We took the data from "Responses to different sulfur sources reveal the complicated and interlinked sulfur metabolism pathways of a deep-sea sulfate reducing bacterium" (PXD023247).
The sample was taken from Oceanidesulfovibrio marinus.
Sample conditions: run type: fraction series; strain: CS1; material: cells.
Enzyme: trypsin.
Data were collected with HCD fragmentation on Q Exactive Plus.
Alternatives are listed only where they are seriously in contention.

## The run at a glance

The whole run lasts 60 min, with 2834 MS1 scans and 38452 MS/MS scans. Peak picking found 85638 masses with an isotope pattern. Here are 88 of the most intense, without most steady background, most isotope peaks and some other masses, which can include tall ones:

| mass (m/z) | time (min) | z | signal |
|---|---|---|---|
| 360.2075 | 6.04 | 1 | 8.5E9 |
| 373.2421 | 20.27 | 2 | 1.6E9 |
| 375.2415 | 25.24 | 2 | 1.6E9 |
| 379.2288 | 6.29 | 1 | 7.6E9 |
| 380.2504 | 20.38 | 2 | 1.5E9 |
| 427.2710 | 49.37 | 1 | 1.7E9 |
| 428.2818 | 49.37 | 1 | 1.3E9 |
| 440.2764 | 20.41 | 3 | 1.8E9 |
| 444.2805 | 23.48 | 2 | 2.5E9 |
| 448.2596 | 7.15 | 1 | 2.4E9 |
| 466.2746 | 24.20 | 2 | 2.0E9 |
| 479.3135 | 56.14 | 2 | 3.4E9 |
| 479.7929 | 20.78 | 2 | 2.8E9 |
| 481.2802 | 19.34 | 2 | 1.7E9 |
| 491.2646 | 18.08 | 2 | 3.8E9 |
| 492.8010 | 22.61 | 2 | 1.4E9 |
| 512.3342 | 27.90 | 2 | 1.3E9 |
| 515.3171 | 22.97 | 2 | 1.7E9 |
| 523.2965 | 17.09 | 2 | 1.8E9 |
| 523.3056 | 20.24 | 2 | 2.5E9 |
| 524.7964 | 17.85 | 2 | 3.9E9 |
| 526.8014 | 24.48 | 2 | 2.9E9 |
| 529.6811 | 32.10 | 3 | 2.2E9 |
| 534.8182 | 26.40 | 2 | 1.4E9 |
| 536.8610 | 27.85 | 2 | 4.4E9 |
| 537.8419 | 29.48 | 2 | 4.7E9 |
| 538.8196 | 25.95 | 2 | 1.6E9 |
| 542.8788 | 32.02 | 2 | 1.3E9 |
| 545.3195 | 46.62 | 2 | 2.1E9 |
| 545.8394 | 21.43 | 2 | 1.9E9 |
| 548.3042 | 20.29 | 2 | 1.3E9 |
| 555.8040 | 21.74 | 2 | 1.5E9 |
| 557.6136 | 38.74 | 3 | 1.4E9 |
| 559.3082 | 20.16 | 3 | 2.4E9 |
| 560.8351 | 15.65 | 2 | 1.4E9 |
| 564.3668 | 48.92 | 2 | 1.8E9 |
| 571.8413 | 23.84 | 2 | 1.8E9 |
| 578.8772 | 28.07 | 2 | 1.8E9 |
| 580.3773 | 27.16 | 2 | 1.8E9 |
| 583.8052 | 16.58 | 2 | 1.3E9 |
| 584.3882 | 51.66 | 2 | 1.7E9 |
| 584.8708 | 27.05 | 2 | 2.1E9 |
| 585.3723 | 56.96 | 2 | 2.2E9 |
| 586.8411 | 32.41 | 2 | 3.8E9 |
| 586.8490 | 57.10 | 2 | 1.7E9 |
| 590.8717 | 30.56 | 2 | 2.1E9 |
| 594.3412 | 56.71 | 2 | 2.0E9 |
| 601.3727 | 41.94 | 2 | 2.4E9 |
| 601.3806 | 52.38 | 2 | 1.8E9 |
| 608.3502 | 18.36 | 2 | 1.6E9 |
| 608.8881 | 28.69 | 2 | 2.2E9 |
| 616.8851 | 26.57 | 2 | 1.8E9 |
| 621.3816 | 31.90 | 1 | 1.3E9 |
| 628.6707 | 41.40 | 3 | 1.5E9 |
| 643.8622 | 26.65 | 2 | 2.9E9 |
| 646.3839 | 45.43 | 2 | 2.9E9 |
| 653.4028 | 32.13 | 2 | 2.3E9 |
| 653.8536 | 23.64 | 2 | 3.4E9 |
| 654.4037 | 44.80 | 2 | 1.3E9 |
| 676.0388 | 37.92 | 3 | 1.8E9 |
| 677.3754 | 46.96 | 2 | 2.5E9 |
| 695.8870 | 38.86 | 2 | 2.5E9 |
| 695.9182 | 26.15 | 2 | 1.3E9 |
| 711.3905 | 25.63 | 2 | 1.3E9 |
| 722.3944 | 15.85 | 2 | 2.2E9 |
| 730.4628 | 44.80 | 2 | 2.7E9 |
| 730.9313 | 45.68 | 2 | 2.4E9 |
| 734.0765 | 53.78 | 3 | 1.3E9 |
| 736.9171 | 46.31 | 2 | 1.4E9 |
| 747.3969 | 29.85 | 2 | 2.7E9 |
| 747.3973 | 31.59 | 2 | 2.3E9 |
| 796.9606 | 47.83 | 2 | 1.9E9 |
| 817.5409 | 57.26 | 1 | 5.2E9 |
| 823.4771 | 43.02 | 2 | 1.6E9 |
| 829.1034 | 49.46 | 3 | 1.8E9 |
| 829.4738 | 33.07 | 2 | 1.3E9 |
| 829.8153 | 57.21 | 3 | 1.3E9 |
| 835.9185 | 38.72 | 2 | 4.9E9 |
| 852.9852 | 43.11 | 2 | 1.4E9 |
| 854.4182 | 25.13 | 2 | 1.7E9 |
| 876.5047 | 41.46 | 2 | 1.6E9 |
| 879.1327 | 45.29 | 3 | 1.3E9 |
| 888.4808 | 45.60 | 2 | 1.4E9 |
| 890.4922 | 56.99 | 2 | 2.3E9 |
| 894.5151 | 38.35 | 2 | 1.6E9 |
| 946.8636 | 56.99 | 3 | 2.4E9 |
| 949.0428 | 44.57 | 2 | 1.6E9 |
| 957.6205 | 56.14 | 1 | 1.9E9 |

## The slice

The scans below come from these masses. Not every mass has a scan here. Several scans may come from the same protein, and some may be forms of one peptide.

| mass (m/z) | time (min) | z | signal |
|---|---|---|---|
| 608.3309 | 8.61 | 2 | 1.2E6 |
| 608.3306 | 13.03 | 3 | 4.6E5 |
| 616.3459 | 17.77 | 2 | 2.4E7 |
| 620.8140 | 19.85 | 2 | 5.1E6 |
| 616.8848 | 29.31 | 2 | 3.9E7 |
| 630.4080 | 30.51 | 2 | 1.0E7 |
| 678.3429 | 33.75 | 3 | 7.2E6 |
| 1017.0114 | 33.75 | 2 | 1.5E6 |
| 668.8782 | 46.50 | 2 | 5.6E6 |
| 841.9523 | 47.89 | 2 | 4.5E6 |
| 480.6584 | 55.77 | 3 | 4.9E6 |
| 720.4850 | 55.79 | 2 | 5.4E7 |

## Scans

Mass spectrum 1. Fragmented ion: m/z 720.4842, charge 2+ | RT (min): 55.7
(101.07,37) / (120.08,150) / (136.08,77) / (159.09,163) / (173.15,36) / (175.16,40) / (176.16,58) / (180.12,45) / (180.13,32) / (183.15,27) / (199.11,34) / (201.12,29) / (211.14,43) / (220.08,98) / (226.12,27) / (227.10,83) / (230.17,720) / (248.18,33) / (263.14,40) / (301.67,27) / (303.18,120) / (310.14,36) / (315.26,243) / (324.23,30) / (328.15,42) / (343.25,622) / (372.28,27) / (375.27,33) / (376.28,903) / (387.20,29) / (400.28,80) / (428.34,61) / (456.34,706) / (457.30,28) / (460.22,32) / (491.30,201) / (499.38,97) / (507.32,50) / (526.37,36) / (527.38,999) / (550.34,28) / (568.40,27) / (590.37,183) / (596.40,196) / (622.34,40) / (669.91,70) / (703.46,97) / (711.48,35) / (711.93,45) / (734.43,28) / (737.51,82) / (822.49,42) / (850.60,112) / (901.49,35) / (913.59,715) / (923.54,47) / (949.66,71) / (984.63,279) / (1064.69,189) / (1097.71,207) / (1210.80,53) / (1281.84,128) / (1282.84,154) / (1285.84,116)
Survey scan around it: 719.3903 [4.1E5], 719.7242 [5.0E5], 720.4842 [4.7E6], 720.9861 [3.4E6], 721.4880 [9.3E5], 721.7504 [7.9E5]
Sequence: (tmt)-LLAPLLVDK(tmt), probability 99%
Protein: Cobalamin biosynthesis protein CbiG (DQK91_13925, A0A6P1ZE18)
What each peak is: y1 +K(tmt) at 376.28, y2 +D at 491.30, y3 +V at 590.37, y4 +L at 703.46, y6 +PL at 913.59, y6(2+) at 457.30, y7 +A at 984.63, y8 +L at 1097.71, b1 +(tmt)-L at 343.25, b2 +L at 456.34, b3 +A at 527.38, b5 +PL at 737.51, b6 +L at 850.60, b7 +V at 949.66, b8 +D at 1064.69, a1 at 315.26, a2 at 428.34, a3 at 499.38, parent-H2O(2+) at 711.48, int PL-CO at 183.15, int PL at 211.14, int PLL at 324.23, intact tag at 230.17

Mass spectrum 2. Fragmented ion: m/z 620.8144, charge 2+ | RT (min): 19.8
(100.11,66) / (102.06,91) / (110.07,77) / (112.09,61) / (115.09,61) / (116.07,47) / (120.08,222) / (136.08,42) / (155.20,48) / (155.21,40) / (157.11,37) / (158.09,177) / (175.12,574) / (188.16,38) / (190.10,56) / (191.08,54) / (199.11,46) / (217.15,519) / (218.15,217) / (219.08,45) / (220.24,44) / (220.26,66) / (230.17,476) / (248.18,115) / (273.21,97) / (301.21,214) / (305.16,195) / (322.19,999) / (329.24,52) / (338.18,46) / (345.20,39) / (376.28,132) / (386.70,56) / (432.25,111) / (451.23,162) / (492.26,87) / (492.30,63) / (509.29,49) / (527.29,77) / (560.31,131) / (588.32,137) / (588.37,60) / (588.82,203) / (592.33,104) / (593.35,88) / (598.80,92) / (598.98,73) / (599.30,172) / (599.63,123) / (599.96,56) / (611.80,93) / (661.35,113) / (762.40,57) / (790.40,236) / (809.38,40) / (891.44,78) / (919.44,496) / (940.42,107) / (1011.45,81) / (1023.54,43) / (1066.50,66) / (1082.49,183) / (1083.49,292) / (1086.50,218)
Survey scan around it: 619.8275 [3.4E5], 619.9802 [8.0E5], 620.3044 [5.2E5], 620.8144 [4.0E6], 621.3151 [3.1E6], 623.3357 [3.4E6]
Sequence: (tmt)-AMQTEEFR, probability 99%
Protein: HTH-type transcriptional regulatory protein TyrR (E8L03_12690, A0ABX6NKX0)
What each peak is: y1 +R at 175.12, y2 +F at 322.19, y3 +E at 451.23, y6 +QTE at 809.38, y7 +M at 940.42, b1 +(tmt)-A at 301.21, b2 +M at 432.25, b3 +Q at 560.31, b4 +T at 661.35, b5 +E at 790.40, b6 +E at 919.44, b7 +F at 1066.50, y1-H2O at 157.11, y1-NH3 at 158.09, y2-NH3 at 305.16, a1 at 273.21, a5 at 762.40, a6 at 891.44, parent-H2O(2+) at 611.80, imm(E) at 102.06, imm(R-NH3) at 112.09, imm(F) at 120.08, intact tag at 230.17

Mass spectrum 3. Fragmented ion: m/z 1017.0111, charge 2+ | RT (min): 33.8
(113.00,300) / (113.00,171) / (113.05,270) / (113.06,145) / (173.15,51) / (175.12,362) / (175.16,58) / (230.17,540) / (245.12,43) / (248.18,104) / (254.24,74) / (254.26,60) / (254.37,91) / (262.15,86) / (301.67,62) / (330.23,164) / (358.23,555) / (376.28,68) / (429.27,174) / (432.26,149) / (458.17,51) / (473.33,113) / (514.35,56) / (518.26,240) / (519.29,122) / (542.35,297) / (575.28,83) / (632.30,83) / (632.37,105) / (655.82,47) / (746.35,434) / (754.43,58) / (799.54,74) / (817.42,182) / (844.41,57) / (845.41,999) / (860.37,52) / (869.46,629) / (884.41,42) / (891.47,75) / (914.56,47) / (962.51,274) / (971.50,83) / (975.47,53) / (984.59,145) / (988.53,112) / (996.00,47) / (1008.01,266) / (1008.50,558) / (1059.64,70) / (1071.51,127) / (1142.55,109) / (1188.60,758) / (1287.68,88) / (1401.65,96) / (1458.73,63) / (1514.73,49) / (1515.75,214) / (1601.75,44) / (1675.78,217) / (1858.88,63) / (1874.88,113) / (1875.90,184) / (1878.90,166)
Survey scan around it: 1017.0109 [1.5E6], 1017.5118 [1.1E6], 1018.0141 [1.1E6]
Sequence: (tmt)-QC(cam)GGNVPEAC(cam)VISGLSR, probability 99%
Protein: Sigma-54-dependent Fis family transcriptional regulator (E8L03_12600, A0ABX6NGI5)
What each peak is: y1 +R at 175.12, y2 +S at 262.15, y4 +GL at 432.26, y5 +S at 519.29, y6 +I at 632.37, y8 +C(cam)V at 891.47, y9 +A at 962.51, y11 +PE at 1188.60, y12 +V at 1287.68, y14 +GN at 1458.73, y15 +G at 1515.75, y16 +C(cam) at 1675.78, b1 +(tmt)-Q at 358.23, b2 +C(cam) at 518.26, b3 +G at 575.28, b4 +G at 632.30, b5 +N at 746.35, b6 +V at 845.41, b8 +PE at 1071.51, b9 +A at 1142.55, b11 +C(cam)V at 1401.65, b12 +I at 1514.73, b13 +S at 1601.75, y2-NH3 at 245.12, a1 at 330.23, a6 at 817.42, parent-H2O(2+) at 1008.01, parent-NH3(2+) at 1008.50, int PEAC(cam) at 458.17, intact tag at 230.17

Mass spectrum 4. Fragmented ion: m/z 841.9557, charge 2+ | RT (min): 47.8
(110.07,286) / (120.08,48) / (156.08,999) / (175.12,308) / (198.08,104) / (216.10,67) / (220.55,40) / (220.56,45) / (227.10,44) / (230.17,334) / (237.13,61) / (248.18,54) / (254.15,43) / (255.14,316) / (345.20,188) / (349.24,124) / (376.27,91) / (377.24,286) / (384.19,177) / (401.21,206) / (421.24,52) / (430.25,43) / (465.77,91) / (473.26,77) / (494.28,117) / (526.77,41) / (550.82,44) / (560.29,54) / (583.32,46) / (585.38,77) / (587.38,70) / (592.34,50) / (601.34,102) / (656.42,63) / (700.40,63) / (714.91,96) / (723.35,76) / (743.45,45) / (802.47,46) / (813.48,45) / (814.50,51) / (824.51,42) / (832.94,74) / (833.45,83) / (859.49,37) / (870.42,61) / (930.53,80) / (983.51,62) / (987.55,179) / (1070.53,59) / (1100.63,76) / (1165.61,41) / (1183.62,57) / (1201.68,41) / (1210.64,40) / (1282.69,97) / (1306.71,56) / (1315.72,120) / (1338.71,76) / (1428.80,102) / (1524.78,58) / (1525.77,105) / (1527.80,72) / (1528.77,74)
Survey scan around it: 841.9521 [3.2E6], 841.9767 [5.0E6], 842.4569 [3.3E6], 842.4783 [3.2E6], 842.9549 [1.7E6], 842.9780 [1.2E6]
Sequence: (tmt)-DQSYFLSLVPER, probability 99%
Protein: tRNA-specific 2-thiouridylase MnmA (mnmA, A0ABX6NMF9)
What each peak is: y1 +R at 175.12, y3 +PE at 401.21, y6 +SLV at 700.40, y7 +L at 813.48, y10 +SYF at 1210.64, y11 +Q at 1338.71, b1 +(tmt)-D at 345.20, b2 +Q at 473.26, b3 +S at 560.29, b4 +Y at 723.35, b5 +F at 870.42, b6 +L at 983.51, b7 +S at 1070.53, b8 +L at 1183.62, b9 +V at 1282.69, y3-NH3 at 384.19, b8-H2O at 1165.61, parent-H2O(2+) at 832.94, imm(F) at 120.08, intact tag at 230.17, parent-H2O(2+) isotope at 833.45

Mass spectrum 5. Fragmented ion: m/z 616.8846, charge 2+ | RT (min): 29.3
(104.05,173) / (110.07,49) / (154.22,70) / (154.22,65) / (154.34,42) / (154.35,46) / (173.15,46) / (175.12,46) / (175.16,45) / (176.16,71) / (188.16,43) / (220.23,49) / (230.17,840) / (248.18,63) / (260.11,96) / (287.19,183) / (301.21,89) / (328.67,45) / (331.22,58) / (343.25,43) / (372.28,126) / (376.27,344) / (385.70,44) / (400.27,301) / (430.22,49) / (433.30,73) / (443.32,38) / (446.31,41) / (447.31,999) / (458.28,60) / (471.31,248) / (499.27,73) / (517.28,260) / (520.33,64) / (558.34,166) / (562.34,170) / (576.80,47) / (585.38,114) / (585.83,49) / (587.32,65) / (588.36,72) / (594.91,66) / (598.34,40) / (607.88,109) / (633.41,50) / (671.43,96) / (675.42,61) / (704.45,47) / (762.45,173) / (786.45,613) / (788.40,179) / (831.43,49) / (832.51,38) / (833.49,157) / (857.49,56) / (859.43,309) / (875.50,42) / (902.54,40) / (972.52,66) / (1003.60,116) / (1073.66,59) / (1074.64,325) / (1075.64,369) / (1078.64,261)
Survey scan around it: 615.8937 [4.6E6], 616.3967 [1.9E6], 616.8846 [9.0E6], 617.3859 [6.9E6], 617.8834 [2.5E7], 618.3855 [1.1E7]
Sequence: (tmt)-GLASIDAK(tmt), probability 99%
Protein: Cobalamin biosynthesis protein CbiG (DQK91_13925, A0A6P1ZE18)
What each peak is: y1 +K(tmt) at 376.27, y2 +A at 447.31, y3 +D at 562.34, y4 +I at 675.42, y5 +S at 762.45, y6 +A at 833.49, b1 +(tmt)-G at 287.19, b2 +L at 400.27, b3 +A at 471.31, b4 +S at 558.34, b5 +I at 671.43, b6 +D at 786.45, b7 +A at 857.49, a2 at 372.28, a3 at 443.32, parent-H2O(2+) at 607.88, intact tag at 230.17

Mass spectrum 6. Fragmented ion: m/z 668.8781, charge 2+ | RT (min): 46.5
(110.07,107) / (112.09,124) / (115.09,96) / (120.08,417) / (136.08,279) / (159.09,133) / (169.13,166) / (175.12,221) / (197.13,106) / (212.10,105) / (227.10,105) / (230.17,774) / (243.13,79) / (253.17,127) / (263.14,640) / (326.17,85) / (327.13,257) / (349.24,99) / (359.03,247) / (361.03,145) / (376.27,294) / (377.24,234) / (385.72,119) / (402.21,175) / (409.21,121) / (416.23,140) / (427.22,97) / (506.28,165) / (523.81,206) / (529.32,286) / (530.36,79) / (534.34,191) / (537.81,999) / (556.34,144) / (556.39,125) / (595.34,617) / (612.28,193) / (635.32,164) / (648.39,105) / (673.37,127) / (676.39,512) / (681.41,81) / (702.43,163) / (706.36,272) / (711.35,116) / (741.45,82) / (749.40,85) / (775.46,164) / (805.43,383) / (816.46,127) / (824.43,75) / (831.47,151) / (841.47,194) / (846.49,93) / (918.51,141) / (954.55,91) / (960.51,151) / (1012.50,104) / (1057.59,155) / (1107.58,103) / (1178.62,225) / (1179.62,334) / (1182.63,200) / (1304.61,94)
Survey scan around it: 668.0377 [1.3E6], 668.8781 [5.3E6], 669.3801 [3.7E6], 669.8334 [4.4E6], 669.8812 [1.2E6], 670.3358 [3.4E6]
Sequence: (tmt)-FEEAVIRPF, probability 99%
Protein: tRNA-specific 2-thiouridylase MnmA (mnmA, A0ABX6NMF9)
What each peak is: y2 +PF at 263.14, y6 at 702.43, y7 +E at 831.47, y8 +E at 960.51, b1 +(tmt)-F at 377.24, b2 +E at 506.28, b3 +E at 635.32, b4 +A at 706.36, b5 +V at 805.43, b6 +I at 918.51, b7(2+) +R at 537.81, y3-NH3 at 402.21, b7-NH3 at 1057.59, a1 at 349.24, imm(R-NH3) at 112.09, imm(F) at 120.08, intact tag at 230.17

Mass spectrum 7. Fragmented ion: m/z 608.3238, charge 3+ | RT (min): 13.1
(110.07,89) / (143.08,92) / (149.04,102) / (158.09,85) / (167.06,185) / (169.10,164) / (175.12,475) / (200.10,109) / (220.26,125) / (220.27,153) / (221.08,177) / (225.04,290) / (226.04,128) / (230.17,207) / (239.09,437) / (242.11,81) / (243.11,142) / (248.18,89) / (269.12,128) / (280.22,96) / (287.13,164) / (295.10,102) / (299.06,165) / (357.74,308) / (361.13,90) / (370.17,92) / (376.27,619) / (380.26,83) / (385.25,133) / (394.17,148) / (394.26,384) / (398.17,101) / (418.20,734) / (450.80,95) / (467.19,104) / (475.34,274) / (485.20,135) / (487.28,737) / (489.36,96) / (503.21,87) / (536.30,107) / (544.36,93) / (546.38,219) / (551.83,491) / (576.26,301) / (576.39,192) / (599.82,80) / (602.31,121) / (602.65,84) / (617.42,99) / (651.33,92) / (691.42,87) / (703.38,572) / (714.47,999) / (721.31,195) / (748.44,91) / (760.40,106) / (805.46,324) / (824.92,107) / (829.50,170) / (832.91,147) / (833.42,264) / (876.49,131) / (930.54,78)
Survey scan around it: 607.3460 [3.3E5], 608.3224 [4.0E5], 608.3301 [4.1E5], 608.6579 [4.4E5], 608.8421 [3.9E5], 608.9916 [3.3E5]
Sequence: (tmt)-K(tmt)AEISDTSN(deam)GGER, probability 98%
Protein: histidine kinase (E8L03_16710, A0ABX6NIR4)
What each peak is: y1 +R at 175.12, y4 +GGE at 418.20, y7 +TSN(deam) at 721.31, b3(2+) +(tmt)-K(tmt)AE at 394.26, b4(2+) +I at 450.80, b6(2+) +SD at 551.83, b9(2+) +TSN(deam) at 703.38, b11(2+) +GG at 760.40, b12(2+) +E at 824.92, y1-NH3 at 158.09, y2-NH3 at 287.13, b3-H2O(2+) at 385.25, int TSN(deam)G at 361.13, intact tag at 230.17

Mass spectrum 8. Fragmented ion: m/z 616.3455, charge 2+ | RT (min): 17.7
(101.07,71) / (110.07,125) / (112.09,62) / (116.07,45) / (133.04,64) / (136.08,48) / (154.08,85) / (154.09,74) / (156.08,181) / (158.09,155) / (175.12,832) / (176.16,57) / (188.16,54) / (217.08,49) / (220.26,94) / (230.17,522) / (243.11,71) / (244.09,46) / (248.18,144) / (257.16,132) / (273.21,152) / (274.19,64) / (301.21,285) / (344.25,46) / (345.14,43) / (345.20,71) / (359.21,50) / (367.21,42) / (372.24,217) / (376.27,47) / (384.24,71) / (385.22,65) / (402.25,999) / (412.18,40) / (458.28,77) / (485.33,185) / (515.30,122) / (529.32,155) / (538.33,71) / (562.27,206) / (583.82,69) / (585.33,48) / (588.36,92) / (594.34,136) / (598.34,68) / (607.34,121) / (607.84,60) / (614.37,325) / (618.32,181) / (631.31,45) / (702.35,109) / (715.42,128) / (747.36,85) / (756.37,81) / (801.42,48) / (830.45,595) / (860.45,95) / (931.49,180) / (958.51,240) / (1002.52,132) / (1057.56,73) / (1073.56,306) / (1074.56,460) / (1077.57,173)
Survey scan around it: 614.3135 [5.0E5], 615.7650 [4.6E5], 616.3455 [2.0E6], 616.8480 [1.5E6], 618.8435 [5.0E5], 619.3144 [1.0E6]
Sequence: (tmt)-AALETDQVR, probability 99%
Protein: histidine kinase (E8L03_16710, A0ABX6NIR4)
What each peak is: y1 +R at 175.12, y2 +V at 274.19, y3 +Q at 402.25, y5 +TD at 618.32, y6 +E at 747.36, y7 +L at 860.45, y8 +A at 931.49, b1 +(tmt)-A at 301.21, b2 +A at 372.24, b3 +L at 485.33, b4 +E at 614.37, b5 +T at 715.42, b6 +D at 830.45, b7 +Q at 958.51, b8 +V at 1057.56, y1-NH3 at 158.09, y2-NH3 at 257.16, y3-H2O at 384.24, y3-NH3 at 385.22, a1 at 273.21, a2 at 344.25, parent-H2O(2+) at 607.34, parent-NH3(2+) at 607.84, int TD at 217.08, int DQ at 244.09, int TDQ at 345.14, imm(Q) at 101.07, imm(R-NH3) at 112.09, intact tag at 230.17

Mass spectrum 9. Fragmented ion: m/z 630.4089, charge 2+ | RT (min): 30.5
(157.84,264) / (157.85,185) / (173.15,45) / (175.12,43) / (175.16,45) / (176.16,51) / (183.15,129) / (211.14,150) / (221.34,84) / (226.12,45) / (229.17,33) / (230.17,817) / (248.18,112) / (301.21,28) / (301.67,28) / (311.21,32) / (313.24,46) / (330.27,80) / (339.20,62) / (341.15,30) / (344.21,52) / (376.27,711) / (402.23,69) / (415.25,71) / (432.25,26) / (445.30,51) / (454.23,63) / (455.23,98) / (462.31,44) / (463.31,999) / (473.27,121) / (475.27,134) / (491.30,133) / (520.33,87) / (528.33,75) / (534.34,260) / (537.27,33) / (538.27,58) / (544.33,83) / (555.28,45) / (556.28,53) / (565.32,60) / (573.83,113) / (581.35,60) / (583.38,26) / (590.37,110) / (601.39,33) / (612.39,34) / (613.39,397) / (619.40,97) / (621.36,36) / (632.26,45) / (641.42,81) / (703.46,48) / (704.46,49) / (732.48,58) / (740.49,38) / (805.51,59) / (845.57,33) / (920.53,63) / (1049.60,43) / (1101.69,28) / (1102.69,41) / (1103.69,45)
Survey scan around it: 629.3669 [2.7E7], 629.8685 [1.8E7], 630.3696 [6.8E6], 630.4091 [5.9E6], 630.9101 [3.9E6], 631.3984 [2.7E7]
Sequence: (tmt)-NALIVGSK(tmt), probability 99%
Protein: tRNA-specific 2-thiouridylase MnmA (mnmA, A0ABX6NMF9)
What each peak is: y1 +K(tmt) at 376.27, y2 +S at 463.31, y3 +G at 520.33, y4 +V at 619.40, y5 +I at 732.48, y6 +L at 845.57, b1 +(tmt)-N at 344.21, b2 +A at 415.25, b3 +L at 528.33, b4 +I at 641.42, b5 +V at 740.49, y2-H2O at 445.30, y4-H2O at 601.39, intact tag at 230.17

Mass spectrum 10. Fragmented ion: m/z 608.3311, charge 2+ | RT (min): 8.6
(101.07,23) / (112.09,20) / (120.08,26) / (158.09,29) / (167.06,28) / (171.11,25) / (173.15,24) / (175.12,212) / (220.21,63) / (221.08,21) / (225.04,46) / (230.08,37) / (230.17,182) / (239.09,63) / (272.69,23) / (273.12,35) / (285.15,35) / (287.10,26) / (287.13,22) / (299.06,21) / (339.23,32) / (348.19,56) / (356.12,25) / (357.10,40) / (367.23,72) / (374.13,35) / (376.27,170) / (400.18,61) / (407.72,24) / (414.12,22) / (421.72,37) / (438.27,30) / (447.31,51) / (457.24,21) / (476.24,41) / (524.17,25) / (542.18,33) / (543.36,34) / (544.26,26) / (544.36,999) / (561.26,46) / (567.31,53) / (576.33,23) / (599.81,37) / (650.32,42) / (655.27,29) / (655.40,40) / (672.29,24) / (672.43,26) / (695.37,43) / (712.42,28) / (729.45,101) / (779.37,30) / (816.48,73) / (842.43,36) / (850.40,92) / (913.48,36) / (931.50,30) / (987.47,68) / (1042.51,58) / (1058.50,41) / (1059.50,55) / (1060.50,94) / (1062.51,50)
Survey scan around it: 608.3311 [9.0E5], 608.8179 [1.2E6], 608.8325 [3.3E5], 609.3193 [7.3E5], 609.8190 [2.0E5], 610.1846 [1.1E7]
Sequence: IGNDSGQPAK(tmt), probability 99%
Protein: Sigma-54-dependent Fis family transcriptional regulator (E8L03_12600, A0ABX6NGI5)
What each peak is: y1 +K(tmt) at 376.27, y2 +A at 447.31, y3 +P at 544.36, y4 +Q at 672.43, y5 +G at 729.45, y6 +S at 816.48, y7 +D at 931.50, b2 +IG at 171.11, b3 +N at 285.15, b4 +D at 400.18, b7 +SGQ at 672.29, y4-NH3 at 655.40, y5-NH3 at 712.42, b7-NH3 at 655.27, parent-NH3(2+) at 599.81, int ND at 230.08, int SGQ at 273.12, int GND at 287.10, int GNDS at 374.13, imm(Q) at 101.07, intact tag at 230.17

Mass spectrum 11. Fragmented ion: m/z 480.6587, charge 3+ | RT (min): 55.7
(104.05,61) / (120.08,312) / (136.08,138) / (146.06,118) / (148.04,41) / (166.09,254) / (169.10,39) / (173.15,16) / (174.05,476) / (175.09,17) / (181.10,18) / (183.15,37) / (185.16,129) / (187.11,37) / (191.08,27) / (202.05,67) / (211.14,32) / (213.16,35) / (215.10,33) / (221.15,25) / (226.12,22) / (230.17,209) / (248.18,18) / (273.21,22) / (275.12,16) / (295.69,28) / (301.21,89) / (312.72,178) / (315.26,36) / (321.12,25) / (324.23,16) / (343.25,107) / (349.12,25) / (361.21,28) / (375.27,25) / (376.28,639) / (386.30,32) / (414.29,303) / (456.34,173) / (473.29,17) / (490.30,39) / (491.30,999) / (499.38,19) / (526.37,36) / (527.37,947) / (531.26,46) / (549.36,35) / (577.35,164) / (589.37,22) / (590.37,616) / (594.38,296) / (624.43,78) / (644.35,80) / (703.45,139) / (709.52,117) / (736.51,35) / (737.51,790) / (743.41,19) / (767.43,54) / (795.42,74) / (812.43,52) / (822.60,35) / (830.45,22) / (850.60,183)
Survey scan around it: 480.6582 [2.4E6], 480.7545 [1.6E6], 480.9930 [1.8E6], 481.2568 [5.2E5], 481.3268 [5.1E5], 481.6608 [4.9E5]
Same neutral mass as scan 1, at another charge and at about the same time. Recurring here: scan 1's b2, b3, b5, b6, y1, y2, y3 and y4.
Sequence: (tmt)-LLAPLLVDK(tmt), probability 99%
Protein: Cobalamin biosynthesis protein CbiG (DQK91_13925, A0A6P1ZE18)
What each peak is: y1 +K(tmt) at 376.28, y2 +D at 491.30, y3 +V at 590.37, y3(2+) at 295.69, y4 +L at 703.45, y8(2+) at 549.36, b1 +(tmt)-L at 343.25, b2 +L at 456.34, b3 +A at 527.37, b4 +P at 624.43, b5 +L at 737.51, b6 +L at 850.60, y2-H2O at 473.29, a1 at 315.26, a3 at 499.38, a5 at 709.52, a6 at 822.60, int AP at 169.10, int PL-CO at 183.15, int LV-CO at 185.16, int VD-CO at 187.11, int PL at 211.14, int LV at 213.16, int VD at 215.10, int PLL at 324.23, intact tag at 230.17

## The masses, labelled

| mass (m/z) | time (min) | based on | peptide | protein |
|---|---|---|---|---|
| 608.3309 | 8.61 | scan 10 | IGNDSGQPAK(tmt) | Sigma-54-dependent Fis family transcriptional regulator (A0ABX6NGI5) |
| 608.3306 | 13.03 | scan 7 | (tmt)-K(tmt)AEISDTSN(deam)GGER | histidine kinase (A0ABX6NIR4) |
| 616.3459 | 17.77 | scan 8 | (tmt)-AALETDQVR | histidine kinase (A0ABX6NIR4) |
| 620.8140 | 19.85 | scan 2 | (tmt)-AMQTEEFR | HTH-type transcriptional regulatory protein TyrR (A0ABX6NKX0) |
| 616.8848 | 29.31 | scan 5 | (tmt)-GLASIDAK(tmt) | Cobalamin biosynthesis protein CbiG (A0A6P1ZE18) |
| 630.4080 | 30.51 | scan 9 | (tmt)-NALIVGSK(tmt) | mnmA |
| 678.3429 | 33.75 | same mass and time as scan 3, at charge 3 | (tmt)-QC(cam)GGNVPEAC(cam)VISGLSR | Sigma-54-dependent Fis family transcriptional regulator (A0ABX6NGI5) |
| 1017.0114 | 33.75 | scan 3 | (tmt)-QC(cam)GGNVPEAC(cam)VISGLSR | Sigma-54-dependent Fis family transcriptional regulator (A0ABX6NGI5) |
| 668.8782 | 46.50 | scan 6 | (tmt)-FEEAVIRPF | mnmA |
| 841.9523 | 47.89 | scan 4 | (tmt)-DQSYFLSLVPER | mnmA |
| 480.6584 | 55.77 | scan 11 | (tmt)-LLAPLLVDK(tmt) | Cobalamin biosynthesis protein CbiG (A0A6P1ZE18) |
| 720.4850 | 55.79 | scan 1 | (tmt)-LLAPLLVDK(tmt) | Cobalamin biosynthesis protein CbiG (A0A6P1ZE18) |

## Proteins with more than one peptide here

- Scans 1, 5 and 11: 2 peptides of Cobalamin biosynthesis protein CbiG (DQK91_13925, A0A6P1ZE18). These scans cover residues 94-102 and 279-286 of its 364 residues.
- Scans 3 and 10: 2 peptides of Sigma-54-dependent Fis family transcriptional regulator (E8L03_12600, A0ABX6NGI5). These scans cover residues 325-334 and 440-456 of its 473 residues.
- Scans 4, 6 and 9: 3 peptides of tRNA-specific 2-thiouridylase MnmA (mnmA, A0ABX6NMF9). These scans cover residues 117-125, 188-199 and 304-311 of its 397 residues.
- Scans 7 and 8: 2 peptides of histidine kinase (E8L03_16710, A0ABX6NIR4). These scans cover residues 392-413 of its 728 residues.